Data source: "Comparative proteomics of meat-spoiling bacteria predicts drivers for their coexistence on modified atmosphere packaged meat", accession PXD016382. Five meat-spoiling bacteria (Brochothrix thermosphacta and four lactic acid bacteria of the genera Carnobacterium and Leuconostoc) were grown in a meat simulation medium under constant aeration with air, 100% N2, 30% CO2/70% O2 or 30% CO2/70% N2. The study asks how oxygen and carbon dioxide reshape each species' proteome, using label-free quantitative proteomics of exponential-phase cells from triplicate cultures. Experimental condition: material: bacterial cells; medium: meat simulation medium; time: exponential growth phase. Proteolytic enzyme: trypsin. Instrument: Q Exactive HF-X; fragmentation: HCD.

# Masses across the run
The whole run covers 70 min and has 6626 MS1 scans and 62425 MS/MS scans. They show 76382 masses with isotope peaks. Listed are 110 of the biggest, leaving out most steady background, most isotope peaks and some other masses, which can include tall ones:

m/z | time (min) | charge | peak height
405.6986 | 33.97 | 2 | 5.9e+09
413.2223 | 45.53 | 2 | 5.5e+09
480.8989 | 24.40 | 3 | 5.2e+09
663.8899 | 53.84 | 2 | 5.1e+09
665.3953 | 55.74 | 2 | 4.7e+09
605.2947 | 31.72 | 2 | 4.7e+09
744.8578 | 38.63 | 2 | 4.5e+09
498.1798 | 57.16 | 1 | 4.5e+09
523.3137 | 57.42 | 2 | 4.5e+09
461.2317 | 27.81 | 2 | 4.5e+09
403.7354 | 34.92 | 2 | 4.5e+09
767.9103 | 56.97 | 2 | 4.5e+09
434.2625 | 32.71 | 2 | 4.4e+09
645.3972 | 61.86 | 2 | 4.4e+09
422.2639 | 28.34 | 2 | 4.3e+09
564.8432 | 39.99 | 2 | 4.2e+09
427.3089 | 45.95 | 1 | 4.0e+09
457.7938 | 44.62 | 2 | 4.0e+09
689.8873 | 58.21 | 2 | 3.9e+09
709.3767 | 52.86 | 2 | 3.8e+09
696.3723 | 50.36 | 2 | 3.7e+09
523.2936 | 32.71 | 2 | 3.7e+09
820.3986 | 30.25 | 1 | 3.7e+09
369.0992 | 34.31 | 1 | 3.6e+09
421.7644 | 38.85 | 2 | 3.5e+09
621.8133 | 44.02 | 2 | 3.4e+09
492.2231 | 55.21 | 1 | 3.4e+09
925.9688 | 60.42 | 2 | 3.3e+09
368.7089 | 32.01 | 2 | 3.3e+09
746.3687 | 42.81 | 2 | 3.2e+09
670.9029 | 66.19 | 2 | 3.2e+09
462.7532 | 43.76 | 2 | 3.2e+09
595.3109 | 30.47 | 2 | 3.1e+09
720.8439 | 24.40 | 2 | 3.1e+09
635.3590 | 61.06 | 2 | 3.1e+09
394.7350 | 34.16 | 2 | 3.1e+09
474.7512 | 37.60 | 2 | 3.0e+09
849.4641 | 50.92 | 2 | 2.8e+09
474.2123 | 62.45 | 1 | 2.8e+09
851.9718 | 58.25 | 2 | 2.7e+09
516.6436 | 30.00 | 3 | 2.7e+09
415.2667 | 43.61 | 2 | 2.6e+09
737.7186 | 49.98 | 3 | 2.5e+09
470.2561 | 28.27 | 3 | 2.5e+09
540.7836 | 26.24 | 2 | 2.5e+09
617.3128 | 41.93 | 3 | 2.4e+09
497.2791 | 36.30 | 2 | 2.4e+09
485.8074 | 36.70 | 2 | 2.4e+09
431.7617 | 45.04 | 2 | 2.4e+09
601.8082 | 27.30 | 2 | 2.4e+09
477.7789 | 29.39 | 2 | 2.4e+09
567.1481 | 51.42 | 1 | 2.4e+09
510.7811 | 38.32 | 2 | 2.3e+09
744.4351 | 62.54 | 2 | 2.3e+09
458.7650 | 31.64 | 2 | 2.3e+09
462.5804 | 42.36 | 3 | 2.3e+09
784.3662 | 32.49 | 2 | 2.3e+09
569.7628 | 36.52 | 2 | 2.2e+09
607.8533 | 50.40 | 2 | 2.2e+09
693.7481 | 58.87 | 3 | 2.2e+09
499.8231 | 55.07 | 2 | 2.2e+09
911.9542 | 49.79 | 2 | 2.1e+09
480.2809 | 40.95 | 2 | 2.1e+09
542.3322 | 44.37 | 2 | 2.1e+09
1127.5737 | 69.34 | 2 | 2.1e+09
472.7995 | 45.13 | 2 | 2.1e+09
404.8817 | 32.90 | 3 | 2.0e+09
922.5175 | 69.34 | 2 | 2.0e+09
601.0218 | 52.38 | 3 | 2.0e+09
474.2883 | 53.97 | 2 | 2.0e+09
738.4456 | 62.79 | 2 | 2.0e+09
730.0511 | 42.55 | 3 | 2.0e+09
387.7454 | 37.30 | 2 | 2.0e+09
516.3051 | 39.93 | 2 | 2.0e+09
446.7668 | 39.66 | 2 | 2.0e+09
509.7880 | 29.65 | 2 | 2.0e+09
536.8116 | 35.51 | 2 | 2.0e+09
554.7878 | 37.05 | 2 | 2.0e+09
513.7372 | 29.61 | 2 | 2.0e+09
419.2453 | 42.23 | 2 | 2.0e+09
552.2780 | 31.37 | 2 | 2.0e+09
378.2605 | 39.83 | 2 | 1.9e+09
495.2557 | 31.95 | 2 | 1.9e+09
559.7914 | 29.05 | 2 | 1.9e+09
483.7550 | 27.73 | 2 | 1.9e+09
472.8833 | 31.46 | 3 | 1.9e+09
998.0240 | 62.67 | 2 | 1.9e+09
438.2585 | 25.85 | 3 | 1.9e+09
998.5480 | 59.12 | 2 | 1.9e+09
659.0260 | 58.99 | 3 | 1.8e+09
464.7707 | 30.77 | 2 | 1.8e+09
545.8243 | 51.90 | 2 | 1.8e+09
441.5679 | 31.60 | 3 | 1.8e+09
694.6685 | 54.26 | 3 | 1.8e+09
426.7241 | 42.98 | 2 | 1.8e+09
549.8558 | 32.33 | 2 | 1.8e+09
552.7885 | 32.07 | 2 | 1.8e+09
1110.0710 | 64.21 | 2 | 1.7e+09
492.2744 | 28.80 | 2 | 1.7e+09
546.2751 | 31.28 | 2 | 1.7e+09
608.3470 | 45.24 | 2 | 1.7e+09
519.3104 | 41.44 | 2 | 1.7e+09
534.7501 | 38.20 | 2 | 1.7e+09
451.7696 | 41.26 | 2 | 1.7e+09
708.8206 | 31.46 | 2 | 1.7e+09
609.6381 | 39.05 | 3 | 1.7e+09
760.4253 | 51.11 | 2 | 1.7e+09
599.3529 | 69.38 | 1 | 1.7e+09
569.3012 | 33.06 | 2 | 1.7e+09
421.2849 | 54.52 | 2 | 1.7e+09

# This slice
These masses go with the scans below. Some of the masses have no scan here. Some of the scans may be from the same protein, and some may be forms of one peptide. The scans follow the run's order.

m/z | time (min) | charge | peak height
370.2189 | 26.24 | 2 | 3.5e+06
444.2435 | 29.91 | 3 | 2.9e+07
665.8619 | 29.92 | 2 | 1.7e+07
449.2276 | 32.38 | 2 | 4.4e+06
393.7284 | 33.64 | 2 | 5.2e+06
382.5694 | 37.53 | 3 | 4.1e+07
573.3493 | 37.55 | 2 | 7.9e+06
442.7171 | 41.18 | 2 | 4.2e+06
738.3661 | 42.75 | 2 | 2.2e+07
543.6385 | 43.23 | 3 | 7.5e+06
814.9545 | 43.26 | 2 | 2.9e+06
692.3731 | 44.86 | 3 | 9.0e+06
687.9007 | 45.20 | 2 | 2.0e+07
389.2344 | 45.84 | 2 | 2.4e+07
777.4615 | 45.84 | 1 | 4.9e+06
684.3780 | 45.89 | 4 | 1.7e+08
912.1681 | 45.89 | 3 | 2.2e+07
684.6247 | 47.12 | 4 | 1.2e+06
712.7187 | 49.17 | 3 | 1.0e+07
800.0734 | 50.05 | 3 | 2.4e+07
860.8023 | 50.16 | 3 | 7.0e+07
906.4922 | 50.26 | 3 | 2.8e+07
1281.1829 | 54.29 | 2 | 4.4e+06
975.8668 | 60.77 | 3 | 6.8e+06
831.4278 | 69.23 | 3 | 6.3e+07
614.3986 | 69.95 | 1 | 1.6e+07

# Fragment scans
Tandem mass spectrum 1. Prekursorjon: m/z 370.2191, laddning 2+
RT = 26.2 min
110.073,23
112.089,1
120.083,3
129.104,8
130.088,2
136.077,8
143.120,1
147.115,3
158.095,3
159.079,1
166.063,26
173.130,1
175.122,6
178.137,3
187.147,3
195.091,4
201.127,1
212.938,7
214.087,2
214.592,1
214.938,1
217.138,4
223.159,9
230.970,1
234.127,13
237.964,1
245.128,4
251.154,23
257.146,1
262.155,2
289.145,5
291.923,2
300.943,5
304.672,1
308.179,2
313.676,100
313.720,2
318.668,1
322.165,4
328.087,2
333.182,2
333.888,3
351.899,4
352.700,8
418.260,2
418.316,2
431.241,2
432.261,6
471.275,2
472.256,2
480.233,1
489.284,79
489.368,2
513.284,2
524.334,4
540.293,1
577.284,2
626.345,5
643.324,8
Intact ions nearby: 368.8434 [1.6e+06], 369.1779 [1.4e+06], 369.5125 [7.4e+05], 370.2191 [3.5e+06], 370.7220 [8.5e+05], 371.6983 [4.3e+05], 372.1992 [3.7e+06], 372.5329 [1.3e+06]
Likeliest peptide: unidentified

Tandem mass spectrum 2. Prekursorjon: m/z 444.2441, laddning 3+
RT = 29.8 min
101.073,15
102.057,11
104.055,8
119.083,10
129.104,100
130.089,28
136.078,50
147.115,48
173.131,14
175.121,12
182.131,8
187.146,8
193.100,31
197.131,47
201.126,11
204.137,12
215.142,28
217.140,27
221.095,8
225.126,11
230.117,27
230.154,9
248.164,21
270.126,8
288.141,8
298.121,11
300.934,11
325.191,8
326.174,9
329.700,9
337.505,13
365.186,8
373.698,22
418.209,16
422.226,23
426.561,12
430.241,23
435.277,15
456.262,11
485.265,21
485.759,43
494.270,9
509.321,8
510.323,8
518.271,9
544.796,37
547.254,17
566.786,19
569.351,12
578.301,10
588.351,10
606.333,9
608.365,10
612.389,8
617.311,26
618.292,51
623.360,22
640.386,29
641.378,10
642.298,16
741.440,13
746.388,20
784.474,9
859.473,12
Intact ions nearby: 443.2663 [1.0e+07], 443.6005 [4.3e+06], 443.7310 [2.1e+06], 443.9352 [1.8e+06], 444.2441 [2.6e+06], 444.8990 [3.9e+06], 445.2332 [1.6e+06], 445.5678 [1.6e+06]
Likeliest peptide: ELTQLKAENER
Reliability: 99%
Peaks accounted for:
imm(Q)	101.073
a1	102.057
y1	175.121
a2	215.142
b2-H2O	225.126
b3-H2O	326.174
y6-NH3++	365.186
y6++	373.698
y3	418.209
y7++	430.241
y8-H2O++	485.265
y8-NH3++	485.759
y8++	494.270
y9++	544.796
y4	547.254
y5	618.292
y6	746.388
b7	784.474
y7	859.473

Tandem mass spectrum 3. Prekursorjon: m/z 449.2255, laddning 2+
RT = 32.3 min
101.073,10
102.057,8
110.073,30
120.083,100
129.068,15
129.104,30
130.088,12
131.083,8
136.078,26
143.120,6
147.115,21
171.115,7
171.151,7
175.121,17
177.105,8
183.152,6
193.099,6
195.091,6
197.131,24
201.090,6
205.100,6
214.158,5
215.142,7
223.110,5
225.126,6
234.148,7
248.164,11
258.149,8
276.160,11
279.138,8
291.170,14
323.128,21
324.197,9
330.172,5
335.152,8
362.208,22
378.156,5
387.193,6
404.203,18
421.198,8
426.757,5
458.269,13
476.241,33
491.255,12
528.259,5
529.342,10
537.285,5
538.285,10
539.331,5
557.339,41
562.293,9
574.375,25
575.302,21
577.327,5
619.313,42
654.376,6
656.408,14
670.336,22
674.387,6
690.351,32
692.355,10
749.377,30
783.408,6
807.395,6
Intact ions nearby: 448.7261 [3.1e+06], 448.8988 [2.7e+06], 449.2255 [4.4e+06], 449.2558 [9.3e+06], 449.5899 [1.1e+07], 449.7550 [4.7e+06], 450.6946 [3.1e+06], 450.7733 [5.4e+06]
Likeliest peptide: FGDDTITK at M+1
Reliability: 80%
Peaks accounted for:
imm(F)	120.083
y1-H2O	129.104
y1-NH3	130.088
y1	147.115
a2	177.105
b2	205.100
y2	248.164
int(DTI)	330.172
y5	577.327
y6	692.355
y7	749.377

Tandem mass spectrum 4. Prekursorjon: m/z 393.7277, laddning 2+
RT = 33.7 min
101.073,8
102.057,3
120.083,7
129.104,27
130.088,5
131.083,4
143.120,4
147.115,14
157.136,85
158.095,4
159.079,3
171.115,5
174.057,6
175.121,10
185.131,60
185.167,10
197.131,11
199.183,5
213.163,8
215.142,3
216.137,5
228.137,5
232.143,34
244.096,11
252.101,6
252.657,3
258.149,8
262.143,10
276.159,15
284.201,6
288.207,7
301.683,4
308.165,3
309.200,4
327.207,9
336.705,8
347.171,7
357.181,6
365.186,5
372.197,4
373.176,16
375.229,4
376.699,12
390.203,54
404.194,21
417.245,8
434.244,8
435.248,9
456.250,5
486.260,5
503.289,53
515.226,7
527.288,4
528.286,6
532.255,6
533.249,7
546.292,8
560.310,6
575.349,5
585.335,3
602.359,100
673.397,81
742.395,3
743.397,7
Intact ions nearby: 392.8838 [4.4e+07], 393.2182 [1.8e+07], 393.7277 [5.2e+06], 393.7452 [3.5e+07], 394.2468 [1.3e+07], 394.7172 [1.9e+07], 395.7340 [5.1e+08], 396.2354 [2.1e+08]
Likeliest peptide: NPSLLDK
Reliability: 80%
Peaks accounted for:
y1-H2O	129.104
y1-NH3	130.088
y1	147.115
y2	262.143
y6++	336.705
y3	375.229
y5	575.349

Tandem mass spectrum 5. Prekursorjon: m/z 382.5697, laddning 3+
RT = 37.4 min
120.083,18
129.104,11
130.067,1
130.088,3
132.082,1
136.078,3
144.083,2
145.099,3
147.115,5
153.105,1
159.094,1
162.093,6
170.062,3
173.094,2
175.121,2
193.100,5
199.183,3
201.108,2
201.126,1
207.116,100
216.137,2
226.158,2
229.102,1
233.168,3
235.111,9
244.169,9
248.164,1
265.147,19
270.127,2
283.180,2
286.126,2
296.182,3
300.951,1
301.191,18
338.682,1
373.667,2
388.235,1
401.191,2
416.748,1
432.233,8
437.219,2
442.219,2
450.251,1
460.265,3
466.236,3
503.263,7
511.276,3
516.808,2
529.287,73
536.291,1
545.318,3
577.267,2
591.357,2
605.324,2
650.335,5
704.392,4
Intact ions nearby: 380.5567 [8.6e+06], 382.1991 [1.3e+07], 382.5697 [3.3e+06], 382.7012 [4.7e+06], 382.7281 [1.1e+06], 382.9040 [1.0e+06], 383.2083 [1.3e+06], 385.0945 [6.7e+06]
Likeliest peptide: LLSKVDELTK
Reliability: 90%
Peaks accounted for:
y1-H2O	129.104
y1-NH3	130.088
y1	147.115
a2	199.183
y2	248.164
y7++	416.748
y8++	460.265
y9++	516.808
y5	605.324
y6	704.392

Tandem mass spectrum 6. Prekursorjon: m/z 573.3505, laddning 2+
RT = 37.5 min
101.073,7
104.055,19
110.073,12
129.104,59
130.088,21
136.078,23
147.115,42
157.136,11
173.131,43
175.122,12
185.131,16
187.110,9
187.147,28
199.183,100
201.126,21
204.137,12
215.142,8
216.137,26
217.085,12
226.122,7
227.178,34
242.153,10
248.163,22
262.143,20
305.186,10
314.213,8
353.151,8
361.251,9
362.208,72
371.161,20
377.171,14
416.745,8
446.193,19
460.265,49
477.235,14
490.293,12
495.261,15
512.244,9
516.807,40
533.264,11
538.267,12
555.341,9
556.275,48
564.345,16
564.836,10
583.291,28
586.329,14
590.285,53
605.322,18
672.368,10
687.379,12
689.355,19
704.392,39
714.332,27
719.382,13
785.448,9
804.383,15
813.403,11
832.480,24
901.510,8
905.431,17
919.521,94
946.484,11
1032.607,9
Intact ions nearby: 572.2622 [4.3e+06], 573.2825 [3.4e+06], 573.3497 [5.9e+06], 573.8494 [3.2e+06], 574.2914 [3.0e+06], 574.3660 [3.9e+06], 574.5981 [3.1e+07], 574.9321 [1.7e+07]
Same neutral mass as scan 5, at another charge and at about the same time. Shared peaks include scan 5's y1, y2, y5, y6, y7++, y8++ and y9++.
Likeliest peptide: LLSKVDELTK
Reliability: 99%
Peaks accounted for:
y1-H2O	129.104
y1-NH3	130.088
y1	147.115
int(LS-CO)	173.131
int(LT-CO)	187.147
a2	199.183
int(LS)	201.126
int(LT)	215.142
int(SK)	216.137
b2	227.178
y2	248.163
b3	314.213
y3	361.251
y7++	416.745
y8++	460.265
y4	490.293
y9++	516.807
precursor-H2O++	564.345
precursor-NH3++	564.836
y5	605.322
y6	704.392
b7	785.448
y8-H2O	901.510
y8	919.521
y9	1032.607

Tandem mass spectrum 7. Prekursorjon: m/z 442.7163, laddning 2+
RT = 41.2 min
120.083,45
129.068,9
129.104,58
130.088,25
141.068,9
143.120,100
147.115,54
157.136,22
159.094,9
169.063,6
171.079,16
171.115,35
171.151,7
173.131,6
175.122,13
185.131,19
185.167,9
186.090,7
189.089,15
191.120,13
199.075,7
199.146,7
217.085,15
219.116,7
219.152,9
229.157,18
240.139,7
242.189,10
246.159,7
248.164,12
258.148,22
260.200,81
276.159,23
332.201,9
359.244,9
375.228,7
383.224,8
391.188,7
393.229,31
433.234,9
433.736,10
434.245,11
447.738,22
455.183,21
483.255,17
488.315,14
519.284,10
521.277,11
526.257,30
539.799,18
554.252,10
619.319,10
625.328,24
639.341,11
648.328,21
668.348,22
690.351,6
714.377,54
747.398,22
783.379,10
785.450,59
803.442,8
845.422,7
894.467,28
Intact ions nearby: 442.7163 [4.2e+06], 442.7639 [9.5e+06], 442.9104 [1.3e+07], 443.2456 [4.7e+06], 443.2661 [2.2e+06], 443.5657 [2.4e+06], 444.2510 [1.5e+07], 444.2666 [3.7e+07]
Likeliest peptide: TDFSWTK
Reliability: 99%
Peaks accounted for:
imm(F)	120.083
y1-H2O	129.104
y1-NH3	130.088
y1	147.115
imm(W)	159.094
a2	189.089
b2-H2O	199.075
b2	217.085
y2	248.164
y3	434.245
y4	521.277
y5	668.348
y6	783.379

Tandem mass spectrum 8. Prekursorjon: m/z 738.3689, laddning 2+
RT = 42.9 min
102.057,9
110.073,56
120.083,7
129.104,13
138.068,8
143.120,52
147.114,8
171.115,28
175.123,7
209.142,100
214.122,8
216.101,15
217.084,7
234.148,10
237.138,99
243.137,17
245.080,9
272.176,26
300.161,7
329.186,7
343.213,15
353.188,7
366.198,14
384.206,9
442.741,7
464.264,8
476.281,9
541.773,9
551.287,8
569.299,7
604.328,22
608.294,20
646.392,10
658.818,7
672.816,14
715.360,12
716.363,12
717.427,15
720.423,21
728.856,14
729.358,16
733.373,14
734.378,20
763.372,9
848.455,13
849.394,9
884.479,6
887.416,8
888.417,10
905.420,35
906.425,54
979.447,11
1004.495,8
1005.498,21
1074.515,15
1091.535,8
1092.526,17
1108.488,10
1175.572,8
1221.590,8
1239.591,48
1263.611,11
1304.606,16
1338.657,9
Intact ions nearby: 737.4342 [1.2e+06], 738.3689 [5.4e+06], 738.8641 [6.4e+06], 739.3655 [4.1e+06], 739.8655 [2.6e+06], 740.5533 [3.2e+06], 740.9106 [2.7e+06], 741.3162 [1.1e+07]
Likeliest peptide: HVFGSKLDDTDEL
Reliability: 90%
Peaks accounted for:
imm(E)	102.057
imm(H)	110.073
imm(F)	120.083
a2	209.142
int(DT)	217.084
b2	237.138
y2-H2O	243.137
int(DE)	245.080
b3-H2O	366.198
b3	384.206
b8++	442.741
b10-H2O++	541.773
b11++	608.294
b12++	672.816
precursor-H2O++	729.358
b8	884.479
y10-H2O	1074.515
y10	1092.526
y11-H2O	1221.590
y11	1239.591
y12	1338.657

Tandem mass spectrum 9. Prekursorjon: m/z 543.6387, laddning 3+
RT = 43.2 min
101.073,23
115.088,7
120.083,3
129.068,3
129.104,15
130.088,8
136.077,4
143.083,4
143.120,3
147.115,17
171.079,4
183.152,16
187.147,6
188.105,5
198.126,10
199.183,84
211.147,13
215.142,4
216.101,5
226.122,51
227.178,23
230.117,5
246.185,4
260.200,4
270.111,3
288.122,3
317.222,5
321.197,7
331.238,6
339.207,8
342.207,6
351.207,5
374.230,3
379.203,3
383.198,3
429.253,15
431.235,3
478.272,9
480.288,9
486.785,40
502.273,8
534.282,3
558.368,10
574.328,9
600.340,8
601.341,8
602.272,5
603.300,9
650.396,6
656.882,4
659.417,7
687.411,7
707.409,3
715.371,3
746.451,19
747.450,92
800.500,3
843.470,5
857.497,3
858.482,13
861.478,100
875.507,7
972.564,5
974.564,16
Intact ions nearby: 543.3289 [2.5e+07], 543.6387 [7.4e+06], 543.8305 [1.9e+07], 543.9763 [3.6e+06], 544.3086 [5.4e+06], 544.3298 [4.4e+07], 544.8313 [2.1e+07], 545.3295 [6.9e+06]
Likeliest peptide: NTTILQNLKPNMNK
Reliability: 90%
Peaks accounted for:
imm(Q)	101.073
y1-H2O	129.104
y1-NH3	130.088
y1	147.115
a2	188.105
b2	216.101
y10++	600.340
y5	603.300
y11++	656.882
y12++	707.409
Likely also present: LPQPGIYAVK, charge 2, m/z 543.33; its peaks: b2 211.147, y2 246.185, y3 317.222, b3 339.207, y4 480.288, y6 650.396, y7 747.450, y8 875.507, y9 972.564

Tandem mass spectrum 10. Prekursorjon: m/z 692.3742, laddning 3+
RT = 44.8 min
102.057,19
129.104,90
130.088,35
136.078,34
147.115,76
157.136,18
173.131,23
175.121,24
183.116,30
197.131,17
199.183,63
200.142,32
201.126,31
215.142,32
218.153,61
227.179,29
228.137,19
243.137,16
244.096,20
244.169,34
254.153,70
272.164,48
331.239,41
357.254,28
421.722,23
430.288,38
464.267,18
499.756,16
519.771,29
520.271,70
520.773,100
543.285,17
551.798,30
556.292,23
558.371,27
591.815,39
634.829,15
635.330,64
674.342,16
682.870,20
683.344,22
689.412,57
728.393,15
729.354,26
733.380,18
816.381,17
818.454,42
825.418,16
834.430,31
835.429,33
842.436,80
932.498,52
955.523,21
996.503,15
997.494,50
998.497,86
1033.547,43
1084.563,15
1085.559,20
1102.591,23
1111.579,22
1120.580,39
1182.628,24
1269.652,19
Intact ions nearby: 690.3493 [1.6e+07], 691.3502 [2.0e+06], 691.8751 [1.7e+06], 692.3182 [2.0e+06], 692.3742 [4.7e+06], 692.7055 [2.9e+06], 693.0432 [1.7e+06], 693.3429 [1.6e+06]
Likeliest peptide: LLKEDENLSTNEMQVIAK
Reliability: 99%
Peaks accounted for:
imm(E)	102.057
y1-H2O	129.104
y1-NH3	130.088
y1	147.115
a2	199.183
y2-H2O	200.142
y2-NH3	201.126
y2	218.153
b2	227.179
y3	331.239
b7++	421.722
y5	558.371
y6	689.412
b6	728.393
y7	818.454
b7-NH3	825.418
b7	842.436
y8	932.498
b8	955.523
y9	1033.547
y10	1120.580

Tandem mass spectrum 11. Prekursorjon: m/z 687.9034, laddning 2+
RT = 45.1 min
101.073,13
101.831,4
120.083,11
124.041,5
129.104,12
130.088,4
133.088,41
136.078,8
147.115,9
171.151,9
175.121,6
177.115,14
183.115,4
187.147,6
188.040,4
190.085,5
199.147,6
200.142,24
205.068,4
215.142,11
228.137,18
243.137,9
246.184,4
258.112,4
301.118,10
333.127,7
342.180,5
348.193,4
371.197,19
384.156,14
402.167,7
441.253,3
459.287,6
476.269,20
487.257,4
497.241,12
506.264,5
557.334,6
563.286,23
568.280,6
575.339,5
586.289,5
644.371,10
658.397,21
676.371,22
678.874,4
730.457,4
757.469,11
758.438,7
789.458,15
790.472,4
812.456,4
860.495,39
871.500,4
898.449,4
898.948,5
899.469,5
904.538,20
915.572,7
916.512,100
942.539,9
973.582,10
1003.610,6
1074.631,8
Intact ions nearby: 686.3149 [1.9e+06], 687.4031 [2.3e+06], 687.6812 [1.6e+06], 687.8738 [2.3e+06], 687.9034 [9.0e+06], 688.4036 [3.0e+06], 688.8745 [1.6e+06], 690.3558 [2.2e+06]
Likeliest peptide: IEQVFVGGQAVVK at M+1
Reliability: 99%
Peaks accounted for:
imm(Q)	101.073
imm(F)	120.083
y1-H2O	129.104
y1-NH3	130.088
y1	147.115
a2	215.142
b2	243.137
y2	246.184
b3	371.197
y7	658.397
y8	757.469
y9	904.538
y10	1003.610

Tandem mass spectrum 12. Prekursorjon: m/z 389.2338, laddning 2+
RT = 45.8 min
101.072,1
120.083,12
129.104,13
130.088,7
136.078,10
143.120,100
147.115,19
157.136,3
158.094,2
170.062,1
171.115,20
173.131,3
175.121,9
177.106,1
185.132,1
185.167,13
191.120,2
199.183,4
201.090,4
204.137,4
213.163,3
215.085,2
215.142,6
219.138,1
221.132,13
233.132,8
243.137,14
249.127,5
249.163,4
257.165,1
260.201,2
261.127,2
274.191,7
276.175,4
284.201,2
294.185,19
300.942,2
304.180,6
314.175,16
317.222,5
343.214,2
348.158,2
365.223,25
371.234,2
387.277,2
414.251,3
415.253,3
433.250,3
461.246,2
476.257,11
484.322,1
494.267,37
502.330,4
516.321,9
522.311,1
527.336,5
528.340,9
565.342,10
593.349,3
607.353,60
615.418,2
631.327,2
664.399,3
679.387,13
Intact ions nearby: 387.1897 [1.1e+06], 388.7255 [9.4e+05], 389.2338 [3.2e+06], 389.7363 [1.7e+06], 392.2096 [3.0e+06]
Likeliest peptide: LGISM[+15.9949]IK
Reliability: 85%
Peaks accounted for:
y1-H2O	129.104
y1-NH3	130.088
a2	143.120
y1	147.115
b2	171.115
y2	260.201
b3	284.201
y5++	304.180
b4	371.234
int(ISM[+15.9949]I)	461.246
y4-H2O	476.257
y4	494.267
y5	607.353

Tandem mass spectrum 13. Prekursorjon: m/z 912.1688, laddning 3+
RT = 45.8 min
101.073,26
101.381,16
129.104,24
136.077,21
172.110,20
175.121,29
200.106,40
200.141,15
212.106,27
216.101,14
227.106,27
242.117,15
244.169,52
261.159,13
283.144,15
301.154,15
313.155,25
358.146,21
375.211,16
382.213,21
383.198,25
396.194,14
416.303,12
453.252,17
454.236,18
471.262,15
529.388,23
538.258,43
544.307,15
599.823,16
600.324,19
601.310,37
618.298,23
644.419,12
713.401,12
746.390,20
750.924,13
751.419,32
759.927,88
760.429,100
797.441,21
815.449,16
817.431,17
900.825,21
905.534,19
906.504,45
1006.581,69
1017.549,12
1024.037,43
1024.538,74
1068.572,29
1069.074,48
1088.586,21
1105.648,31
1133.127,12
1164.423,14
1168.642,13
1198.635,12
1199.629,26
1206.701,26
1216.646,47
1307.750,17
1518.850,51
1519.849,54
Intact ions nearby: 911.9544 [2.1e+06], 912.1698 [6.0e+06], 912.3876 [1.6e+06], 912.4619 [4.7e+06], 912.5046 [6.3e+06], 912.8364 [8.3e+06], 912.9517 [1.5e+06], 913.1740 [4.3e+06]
Likeliest peptide: QATVAKPAYSAQPNTTVTNFDILKR
Reliability: 99%
Peaks accounted for:
a1	101.073
imm(Y)	136.077
a2	172.110
y1	175.121
b2	200.106
y3-NH3++	200.141
int(PN)	212.106
int(NT)	216.101
b3-H2O	283.144
b3	301.154
int(PNT)	313.155
b4-H2O	382.213
b4-NH3	383.198
y3	416.303
b5-H2O	453.252
b5-NH3	454.236
b5	471.262
y4	529.388
b12-H2O++	599.823
b12-H2O++ isotope	600.324
int(PAYSAQ)	618.298
y5	644.419
y13-H2O++	750.924
y13-NH3++	751.419
y13++	759.927
y13++ isotope	760.429
y14-NH3++	815.449
y7	905.534
y8	1006.581
b10	1017.549
y19++	1068.572
y19++ isotope	1069.074
b11	1088.586
y9	1105.648
b12-H2O	1198.635
b12-NH3	1199.629
y10	1206.701
b12	1216.646
y11	1307.750
y13	1518.850
y13 isotope	1519.849

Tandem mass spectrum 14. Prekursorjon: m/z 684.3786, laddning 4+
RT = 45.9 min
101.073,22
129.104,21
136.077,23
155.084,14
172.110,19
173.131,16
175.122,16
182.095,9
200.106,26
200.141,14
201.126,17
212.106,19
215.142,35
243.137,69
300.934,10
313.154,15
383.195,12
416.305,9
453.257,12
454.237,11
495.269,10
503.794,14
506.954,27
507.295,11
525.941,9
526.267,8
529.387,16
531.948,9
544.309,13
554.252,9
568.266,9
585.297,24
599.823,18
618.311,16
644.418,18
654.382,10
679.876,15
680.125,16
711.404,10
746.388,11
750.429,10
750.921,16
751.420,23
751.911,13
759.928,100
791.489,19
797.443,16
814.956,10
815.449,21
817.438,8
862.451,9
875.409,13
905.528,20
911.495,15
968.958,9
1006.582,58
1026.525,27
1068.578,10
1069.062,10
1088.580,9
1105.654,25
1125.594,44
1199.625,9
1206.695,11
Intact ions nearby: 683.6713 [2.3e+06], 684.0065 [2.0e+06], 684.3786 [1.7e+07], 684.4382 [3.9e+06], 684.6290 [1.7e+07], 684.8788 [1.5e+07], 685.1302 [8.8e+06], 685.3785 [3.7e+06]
The same neutral mass as scan 13, at another charge and at about the same time. Recurring here: scan 13's y4, y5, y7, y8, y9, y10, y13++ and y19++.
Likeliest peptide: QATVAKPAYSAQPNTTVTNFDILKR
Reliability: 99%
Peaks accounted for:
a1	101.073
imm(Y)	136.077
a2	172.110
int(TV-CO)	173.131
y1	175.122
b2-H2O	182.095
b2	200.106
y3-NH3++	200.141
int(TV)	201.126
int(PN)	212.106
int(PNT)	313.154
b4-NH3	383.195
y3	416.305
b5-H2O	453.257
b5-NH3	454.237
y8++	503.794
y13+++	506.954
y4	529.387
b12-H2O++	599.823
y5	644.418
y11++	654.382
precursor-H2O++++	679.876
precursor-NH3++++	680.125
y12++	711.404
b8-NH3	750.429
y13-H2O++	750.921
y13-NH3++	751.420
y13++	759.928
y6	791.489
y14-H2O++	814.956
y14-NH3++	815.449
y7	905.528
y8	1006.582
y19++	1068.578
b11	1088.580
y9	1105.654
b12-NH3	1199.625
y10	1206.695

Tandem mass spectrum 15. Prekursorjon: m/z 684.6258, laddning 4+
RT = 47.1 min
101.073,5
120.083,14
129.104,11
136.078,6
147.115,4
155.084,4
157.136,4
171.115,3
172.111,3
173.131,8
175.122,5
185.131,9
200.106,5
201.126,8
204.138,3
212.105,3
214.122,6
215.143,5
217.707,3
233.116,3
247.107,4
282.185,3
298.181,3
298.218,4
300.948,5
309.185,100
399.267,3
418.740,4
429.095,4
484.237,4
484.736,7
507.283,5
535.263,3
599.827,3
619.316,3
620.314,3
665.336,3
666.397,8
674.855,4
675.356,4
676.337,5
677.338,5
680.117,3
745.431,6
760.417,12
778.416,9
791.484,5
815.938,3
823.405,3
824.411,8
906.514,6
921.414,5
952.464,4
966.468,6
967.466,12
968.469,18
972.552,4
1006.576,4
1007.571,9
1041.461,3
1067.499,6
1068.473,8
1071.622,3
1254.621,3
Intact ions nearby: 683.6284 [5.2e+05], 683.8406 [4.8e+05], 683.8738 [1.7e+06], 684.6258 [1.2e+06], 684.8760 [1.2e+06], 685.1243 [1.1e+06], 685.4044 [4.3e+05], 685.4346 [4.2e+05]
Relative to scan 14, the neutral mass is about 0.99 Da heavier. Shared peaks include that scan's b2, y1 and y6. Moved by the same mass, divided by the ion's charge: that scan's y7 to 906.514, y8 to 1007.571, y13++ to 760.417, y13+++ to 507.283.
Likeliest peptide: QATVAKPAYSAQPNTTVTN[+0.9840]FDILKR
Reliability: 75%
Peaks accounted for:
a1	101.073
imm(F)	120.083
imm(Y)	136.078
a2	172.111
y1	175.122
b2	200.106
y13+++	507.283
b12-H2O++	599.827
precursor-H2O++++	680.117
y13++	760.417
y6	791.484
y14-NH3++	815.938
y7	906.514
y8	1007.571

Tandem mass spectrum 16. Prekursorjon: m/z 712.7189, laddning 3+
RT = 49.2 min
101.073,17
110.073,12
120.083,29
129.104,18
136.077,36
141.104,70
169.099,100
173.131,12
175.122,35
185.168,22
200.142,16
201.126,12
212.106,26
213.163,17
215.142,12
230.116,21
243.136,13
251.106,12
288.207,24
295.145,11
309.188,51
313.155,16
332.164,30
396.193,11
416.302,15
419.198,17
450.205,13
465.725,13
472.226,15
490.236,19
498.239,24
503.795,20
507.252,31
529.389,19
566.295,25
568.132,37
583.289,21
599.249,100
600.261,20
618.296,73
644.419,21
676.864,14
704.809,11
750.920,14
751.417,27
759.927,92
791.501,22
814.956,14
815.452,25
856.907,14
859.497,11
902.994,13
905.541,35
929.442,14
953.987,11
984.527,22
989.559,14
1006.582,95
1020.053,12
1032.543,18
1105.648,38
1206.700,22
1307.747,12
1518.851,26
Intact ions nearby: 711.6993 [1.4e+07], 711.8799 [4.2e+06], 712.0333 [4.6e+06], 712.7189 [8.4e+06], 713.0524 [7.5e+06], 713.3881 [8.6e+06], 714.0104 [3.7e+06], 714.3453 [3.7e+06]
Relative to scan 13, the neutral mass is about 598.35 Da lighter. Shared peaks include scan 13's y5, y7, y8, y9, y10, y11, y13 and y13++. Shifted by that mass: that scan's b10 to 419.198 (b4 here), b11 to 490.236 (b5 here), b12 to 618.296 (b6 here).
Likeliest peptide: PAYSAQPNTTVTNFDILKR
Reliability: 99%
Peaks accounted for:
imm(Q)	101.073
imm(F)	120.083
imm(Y)	136.077
a2	141.104
b2	169.099
int(TV-CO)	173.131
y1	175.122
y3-NH3++	200.142
int(TV)	201.126
int(PN)	212.106
int(YS)	251.106
int(PNT-H2O)	295.145
int(PNT)	313.155
b3	332.164
y3	416.302
b4	419.198
int(YSAQ)	450.205
b5-H2O	472.226
b5	490.236
y8++	503.795
y4	529.389
b6	618.296
y5	644.419
y13-H2O++	750.920
y13-NH3++	751.417
y13++	759.927
y14-H2O++	814.956
y14-H2O++ isotope	815.452
y16++	902.994
y7	905.541
y17++	984.527
y8-NH3	989.559
y8	1006.582
y18++	1020.053
y9	1105.648
y10	1206.700
y11	1307.747
y13	1518.851

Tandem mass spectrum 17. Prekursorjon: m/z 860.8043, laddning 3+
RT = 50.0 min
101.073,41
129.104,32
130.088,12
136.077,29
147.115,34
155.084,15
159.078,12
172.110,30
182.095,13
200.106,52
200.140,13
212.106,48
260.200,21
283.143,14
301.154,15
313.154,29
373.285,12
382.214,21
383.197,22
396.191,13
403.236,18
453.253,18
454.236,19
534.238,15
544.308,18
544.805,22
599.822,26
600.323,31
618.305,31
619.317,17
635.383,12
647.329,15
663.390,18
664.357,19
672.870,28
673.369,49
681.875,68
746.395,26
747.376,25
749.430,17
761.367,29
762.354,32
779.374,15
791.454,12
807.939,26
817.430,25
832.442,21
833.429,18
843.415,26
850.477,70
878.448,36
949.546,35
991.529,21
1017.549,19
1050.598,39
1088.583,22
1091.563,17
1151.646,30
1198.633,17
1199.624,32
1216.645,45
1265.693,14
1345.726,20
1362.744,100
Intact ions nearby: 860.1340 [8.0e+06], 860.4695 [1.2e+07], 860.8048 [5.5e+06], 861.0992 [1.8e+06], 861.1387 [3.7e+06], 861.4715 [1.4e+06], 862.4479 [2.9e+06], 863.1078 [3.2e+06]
Likeliest peptide: QATVAKPAYSAQPNTTVTNFDILK at M+2
Reliability: 99%
Peaks accounted for:
a1	101.073
y1-H2O	129.104
y1-NH3	130.088
imm(Y)	136.077
y1	147.115
int(SA)	159.078
a2	172.110
b2-H2O	182.095
b2	200.106
int(AK)	200.140
int(PN)	212.106
y2	260.200
b3-H2O	283.143
b3	301.154
int(PNT)	313.154
y3	373.285
b4-H2O	382.214
b4-NH3	383.197
b5-H2O	453.253
b5-NH3	454.236
b12-H2O++	599.822
b12-H2O++ isotope	600.323
y5	635.383
y12-H2O++	672.870
y12-NH3++	673.369
y12++	681.875
y6	749.430
y7	850.477
y8	949.546
b10	1017.549
y9	1050.598
b11	1088.583
y10	1151.646
b12-H2O	1198.633
b12-NH3	1199.624
b12	1216.645
y11	1265.693
y12-NH3	1345.726
y12	1362.744

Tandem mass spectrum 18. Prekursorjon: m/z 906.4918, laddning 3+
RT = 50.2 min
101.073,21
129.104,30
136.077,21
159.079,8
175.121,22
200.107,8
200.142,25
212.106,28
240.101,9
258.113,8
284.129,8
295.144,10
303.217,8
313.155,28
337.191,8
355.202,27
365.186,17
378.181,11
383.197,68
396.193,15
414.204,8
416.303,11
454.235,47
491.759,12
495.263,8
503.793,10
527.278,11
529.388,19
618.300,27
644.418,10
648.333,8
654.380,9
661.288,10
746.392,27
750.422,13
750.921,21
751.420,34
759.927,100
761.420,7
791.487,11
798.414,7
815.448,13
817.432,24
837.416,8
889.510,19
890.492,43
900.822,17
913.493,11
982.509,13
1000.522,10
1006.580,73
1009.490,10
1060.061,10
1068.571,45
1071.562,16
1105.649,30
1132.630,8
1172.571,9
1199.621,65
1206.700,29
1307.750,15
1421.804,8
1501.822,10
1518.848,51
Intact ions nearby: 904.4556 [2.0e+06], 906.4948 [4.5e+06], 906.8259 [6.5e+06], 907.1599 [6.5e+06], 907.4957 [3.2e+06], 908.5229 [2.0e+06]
Against scan 13, the neutral mass is about 17.03 Da lighter. Shared peaks include that scan's y5, y8, y9, y10, y11, y13, y13++ and y19++. Shifted by that mass: scan 13's b3 to 284.129, b5 to 454.235, b10 to 1000.522, b11 to 1071.562, b12 to 1199.621.
Likeliest peptide: [-17.0265]-QATVAKPAYSAQPNTTVTNFDILKR
Reliability: 99%
Peaks accounted for:
imm(Q)	101.073
imm(Y)	136.077
int(SA)	159.079
y1	175.121
int(AQ)	200.107
y3-NH3++	200.142
int(PN)	212.106
b3	284.129
int(PNT-H2O)	295.144
y2	303.217
int(PNT)	313.155
a4	355.202
b4-H2O	365.186
b4	383.197
int(PNTT)	414.204
y3	416.303
b5	454.235
b10-H2O++	491.759
y8++	503.793
b11-H2O++	527.278
y4	529.388
int(PAYSAQ)	618.300
y5	644.418
y11++	654.380
b8	750.422
y13-H2O++	750.921
y13-NH3++	751.420
y13++	759.927
y6	791.487
y14-NH3++	815.448
precursor-NH3+++	900.822
b9	913.493
b10-H2O	982.509
b10	1000.522
y8	1006.580
y19-NH3++	1060.061
y19++	1068.571
b11	1071.562
y9	1105.649
b12	1199.621
y10	1206.700
y11	1307.750
y12	1421.804
y13-NH3	1501.822
y13	1518.848

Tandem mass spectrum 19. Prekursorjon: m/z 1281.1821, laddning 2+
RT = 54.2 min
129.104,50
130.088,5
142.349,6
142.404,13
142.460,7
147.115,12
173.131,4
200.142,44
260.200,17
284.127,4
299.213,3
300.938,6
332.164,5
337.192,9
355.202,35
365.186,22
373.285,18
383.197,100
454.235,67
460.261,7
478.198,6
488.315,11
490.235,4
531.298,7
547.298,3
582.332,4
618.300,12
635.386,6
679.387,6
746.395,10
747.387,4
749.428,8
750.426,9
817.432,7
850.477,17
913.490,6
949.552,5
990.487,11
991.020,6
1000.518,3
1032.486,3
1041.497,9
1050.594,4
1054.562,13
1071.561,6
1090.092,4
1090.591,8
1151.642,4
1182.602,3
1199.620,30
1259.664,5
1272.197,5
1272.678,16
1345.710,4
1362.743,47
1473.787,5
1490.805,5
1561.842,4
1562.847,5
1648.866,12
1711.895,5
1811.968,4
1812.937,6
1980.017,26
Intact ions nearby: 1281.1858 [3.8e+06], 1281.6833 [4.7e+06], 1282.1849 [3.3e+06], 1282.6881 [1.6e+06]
Against scan 18, the neutral mass is about 156.10 Da lighter. Recurring here: that scan's b3, b4, b5, b8, b9, b10, b11 and b12. Shifted by that mass: scan 18's y2 to 147.115 (y1 here), y3 to 260.200 (y2 here), y4 to 373.285 (y3 here), y5 to 488.315 (y4 here), y6 to 635.386 (y5 here).
Likeliest peptide: [-17.0265]-QATVAKPAYSAQPNTTVTNFDILK
Reliability: 99%
Peaks accounted for:
y1-H2O	129.104
y1-NH3	130.088
y1	147.115
int(AK)	200.142
y2	260.200
b3	284.127
int(VAK)	299.213
int(PAY)	332.164
a4	355.202
b4-H2O	365.186
y3	373.285
b4	383.197
b5	454.235
int(KPAY)	460.261
int(TNFD)	478.198
y4	488.315
int(NFDI)	490.235
b6	582.332
int(PAYSAQ)	618.300
y5	635.386
b7	679.387
b15-H2O++	747.387
y6	749.428
b8	750.426
y7	850.477
b9	913.490
y8	949.552
b10	1000.518
y9	1050.594
y19++	1054.562
b11	1071.561
y20++	1090.092
y20++ isotope	1090.591
y10	1151.642
b12-NH3	1182.602
b12	1199.620
precursor-NH3++	1272.678
y12-NH3	1345.710
y12	1362.743
y13-NH3	1473.787
y13	1490.805
y14	1561.842
y14 isotope	1562.847
y15	1648.866
b17	1711.895
b18	1812.937
y18	1980.017

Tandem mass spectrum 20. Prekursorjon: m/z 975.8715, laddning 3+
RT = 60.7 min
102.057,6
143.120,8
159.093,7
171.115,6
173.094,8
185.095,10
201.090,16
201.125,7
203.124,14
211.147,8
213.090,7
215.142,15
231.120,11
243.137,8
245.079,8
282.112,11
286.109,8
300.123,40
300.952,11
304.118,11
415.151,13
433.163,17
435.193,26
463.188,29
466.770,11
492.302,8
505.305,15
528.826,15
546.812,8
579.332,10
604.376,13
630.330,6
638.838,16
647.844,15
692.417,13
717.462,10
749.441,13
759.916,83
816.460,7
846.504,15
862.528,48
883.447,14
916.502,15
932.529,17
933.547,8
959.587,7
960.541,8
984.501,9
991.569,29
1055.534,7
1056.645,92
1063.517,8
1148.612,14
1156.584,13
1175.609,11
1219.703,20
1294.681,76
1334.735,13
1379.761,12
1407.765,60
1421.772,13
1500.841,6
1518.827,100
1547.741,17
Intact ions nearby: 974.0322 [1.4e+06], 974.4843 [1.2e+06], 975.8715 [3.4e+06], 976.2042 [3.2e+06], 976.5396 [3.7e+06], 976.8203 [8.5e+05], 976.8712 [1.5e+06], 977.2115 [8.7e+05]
Likeliest peptide: GLIAHSLGIETSDIPSDYPIEIVSTGLK
Reliability: 99%
Peaks accounted for:
imm(E)	102.057
a2	143.120
b2	171.115
int(PS)	185.095
y4-NH3++	201.125
int(IP)	211.147
int(IE-CO)	215.142
int(IE)	243.137
int(PSD-H2O)	282.112
int(TSD-H2O)	286.109
int(PSD)	300.123
int(TSD)	304.118
int(ETSD)	433.163
int(PSDY)	463.188
b5	492.302
y5	505.305
y10++	528.826
b11++	546.812
b6	579.332
y6	604.376
b13-H2O++	638.838
b13++	647.844
b7	692.417
y7	717.462
b8	749.441
y14++	759.916
y15++	816.460
y8	846.504
b9	862.528
y9	959.587
b10	991.569
y10	1056.645
y11	1219.703
b13	1294.681
y12	1334.735
b14	1407.765
y13	1421.772
y14	1518.827

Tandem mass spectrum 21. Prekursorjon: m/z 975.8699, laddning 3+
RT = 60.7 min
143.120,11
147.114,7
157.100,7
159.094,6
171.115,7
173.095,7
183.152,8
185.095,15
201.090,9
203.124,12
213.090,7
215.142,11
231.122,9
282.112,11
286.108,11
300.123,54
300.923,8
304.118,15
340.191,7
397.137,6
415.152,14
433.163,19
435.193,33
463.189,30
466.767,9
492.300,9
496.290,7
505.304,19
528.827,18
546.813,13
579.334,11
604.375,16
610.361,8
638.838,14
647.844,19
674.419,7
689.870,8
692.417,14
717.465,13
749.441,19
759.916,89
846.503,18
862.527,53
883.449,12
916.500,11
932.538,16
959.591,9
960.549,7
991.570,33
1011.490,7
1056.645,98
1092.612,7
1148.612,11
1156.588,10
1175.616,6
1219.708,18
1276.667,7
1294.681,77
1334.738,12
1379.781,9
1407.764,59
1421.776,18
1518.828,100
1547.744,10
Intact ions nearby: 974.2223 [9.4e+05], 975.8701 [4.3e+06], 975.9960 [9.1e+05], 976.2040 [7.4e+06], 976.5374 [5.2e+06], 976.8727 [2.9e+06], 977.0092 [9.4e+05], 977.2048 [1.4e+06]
Same precursor as scan 20 and at about the same time. The peaks in common include scan 20's y9, y10, y10++, y11, y12, y13, y14 and y14++.
Likeliest peptide: GLIAHSLGIETSDIPSDYPIEIVSTGLK
Reliability: 99%
Peaks accounted for:
a2	143.120
y1	147.114
int(PS-CO)	157.100
b2	171.115
int(PS)	185.095
int(PSD-H2O)	282.112
int(TSD-H2O)	286.108
int(PSD)	300.123
int(TSD)	304.118
int(PIE)	340.191
int(ETSD)	433.163
int(PSDY)	463.189
b5	492.300
b10++	496.290
y5	505.304
y10++	528.827
b11++	546.813
b6	579.334
y6	604.375
y11++	610.361
b13-H2O++	638.838
b13++	647.844
b7	692.417
y7	717.465
b8	749.441
y14++	759.916
y8	846.503
b9	862.527
y9	959.591
b10	991.570
y10	1056.645
b11	1092.612
y11	1219.708
b13-H2O	1276.667
b13	1294.681
y12	1334.738
b14	1407.764
y13	1421.776
y14	1518.828

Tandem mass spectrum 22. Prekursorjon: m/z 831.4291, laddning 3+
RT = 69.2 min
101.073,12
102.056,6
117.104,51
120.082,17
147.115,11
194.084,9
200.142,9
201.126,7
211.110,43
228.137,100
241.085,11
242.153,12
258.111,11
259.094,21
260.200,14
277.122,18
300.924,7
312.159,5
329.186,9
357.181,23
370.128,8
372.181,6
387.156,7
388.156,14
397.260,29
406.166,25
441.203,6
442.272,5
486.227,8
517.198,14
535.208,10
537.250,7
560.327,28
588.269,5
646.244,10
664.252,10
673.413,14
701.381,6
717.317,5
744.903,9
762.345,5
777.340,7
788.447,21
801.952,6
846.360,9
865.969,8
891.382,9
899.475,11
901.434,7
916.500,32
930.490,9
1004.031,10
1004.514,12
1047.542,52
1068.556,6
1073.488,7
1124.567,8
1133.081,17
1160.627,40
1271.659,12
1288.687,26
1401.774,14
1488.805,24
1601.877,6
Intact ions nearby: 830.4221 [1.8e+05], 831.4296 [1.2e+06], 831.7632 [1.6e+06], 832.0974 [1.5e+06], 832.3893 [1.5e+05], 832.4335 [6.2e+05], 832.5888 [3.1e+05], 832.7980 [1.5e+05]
Likeliest peptide: VQEEFEELSLQLMQDIYHLK
Reliability: 99%
Peaks accounted for:
imm(Q)	101.073
imm(E)	102.056
imm(F)	120.082
y1	147.115
a2	200.142
int(LS)	201.126
b2-NH3	211.110
b2	228.137
int(EE-H2O)	241.085
int(LQ)	242.153
int(QE)	258.111
int(EE)	259.094
y2	260.200
int(EF)	277.122
a3	329.186
b3	357.181
int(EEL)	372.181
int(QEE)	387.156
int(EEF-H2O)	388.156
y3	397.260
int(EEF)	406.166
int(LSLQ)	442.272
b4	486.227
int(EEFE)	535.208
y4	560.327
y5	673.413
y11++	701.381
y12++	744.903
b6	762.345
y6	788.447
y14++	865.969
b7	891.382
y7-NH3	899.475
y7	916.500
y15++	930.490
y16++	1004.031
y8	1047.542
y17++	1068.556
b9-H2O	1073.488
y18-NH3++	1124.567
y18++	1133.081
y9	1160.627
y10-NH3	1271.659
y10	1288.687
y11	1401.774
y12	1488.805
y13	1601.877

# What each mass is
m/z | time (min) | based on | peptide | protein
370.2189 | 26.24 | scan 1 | unassigned | -
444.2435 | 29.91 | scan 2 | ELTQLKAENER | gpsB
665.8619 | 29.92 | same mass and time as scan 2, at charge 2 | ELTQLKAENER | gpsB
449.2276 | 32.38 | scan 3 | FGDDTITK at M+1 (uncertain) | mannosyl-glycoprotein endo-beta-N-acetylglucosaminidase (A0AAW9K6L4), if the peptide is right
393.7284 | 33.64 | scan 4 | NPSLLDK (uncertain) | mannosyl-glycoprotein endo-beta-N-acetylglucosaminidase (A0AAW9K6L4), if the peptide is right
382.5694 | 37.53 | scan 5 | LLSKVDELTK | gpsB
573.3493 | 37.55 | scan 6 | LLSKVDELTK | gpsB
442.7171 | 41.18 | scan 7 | TDFSWTK | mannosyl-glycoprotein endo-beta-N-acetylglucosaminidase (A0AAW9K6L4)
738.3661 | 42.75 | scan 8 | HVFGSKLDDTDEL | gpsB
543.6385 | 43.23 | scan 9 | NTTILQNLKPNMNK | PhzF family phenazine biosynthesis protein (A0AAW9KA16)
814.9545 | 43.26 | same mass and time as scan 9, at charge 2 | NTTILQNLKPNMNK | PhzF family phenazine biosynthesis protein (A0AAW9KA16)
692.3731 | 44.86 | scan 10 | LLKEDENLSTNEMQVIAK | PhzF family phenazine biosynthesis protein (A0AAW9KA16)
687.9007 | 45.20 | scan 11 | IEQVFVGGQAVVK at M+1 | PhzF family phenazine biosynthesis protein (A0AAW9KA16)
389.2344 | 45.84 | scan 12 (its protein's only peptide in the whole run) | LGISM[+15.9949]IK | rsh (rests on one peptide)
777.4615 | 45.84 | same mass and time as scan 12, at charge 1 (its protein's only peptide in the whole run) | LGISM[+15.9949]IK | rsh (rests on one peptide)
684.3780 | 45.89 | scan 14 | QATVAKPAYSAQPNTTVTNFDILKR | gpsB
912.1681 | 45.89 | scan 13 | QATVAKPAYSAQPNTTVTNFDILKR | gpsB
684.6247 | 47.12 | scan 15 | QATVAKPAYSAQPNTTVTN[+0.9840]FDILKR (uncertain) | gpsB, if the peptide is right
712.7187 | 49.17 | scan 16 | PAYSAQPNTTVTNFDILKR | gpsB
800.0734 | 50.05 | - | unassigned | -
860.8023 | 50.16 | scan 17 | QATVAKPAYSAQPNTTVTNFDILK at M+2 | gpsB
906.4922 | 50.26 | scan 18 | [-17.0265]-QATVAKPAYSAQPNTTVTNFDILKR | gpsB
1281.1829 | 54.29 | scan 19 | [-17.0265]-QATVAKPAYSAQPNTTVTNFDILK | gpsB
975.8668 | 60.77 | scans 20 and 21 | GLIAHSLGIETSDIPSDYPIEIVSTGLK | PhzF family phenazine biosynthesis protein (A0AAW9KA16)
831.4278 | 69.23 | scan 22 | VQEEFEELSLQLMQDIYHLK | Resolvase HTH domain-containing protein (A0AAW9K1R8)
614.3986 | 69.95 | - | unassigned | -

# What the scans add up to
- Scans 2, 5, 6, 8, 13, 14, 16, 17, 18 and 19: 6 peptides of Cell cycle protein GpsB (gpsB, A0AAW9JY55). These scans cover residues 45-90 and 97-109 of its 109 residues. Scan 15 may belong here too.
- Scans 9, 10, 11, 20 and 21: 4 peptides of PhzF family phenazine biosynthesis protein (RAK27_14835, A0AAW9KA16). These scans cover residues 24-41, 131-158, 166-179 and 271-283 of its 289 residues.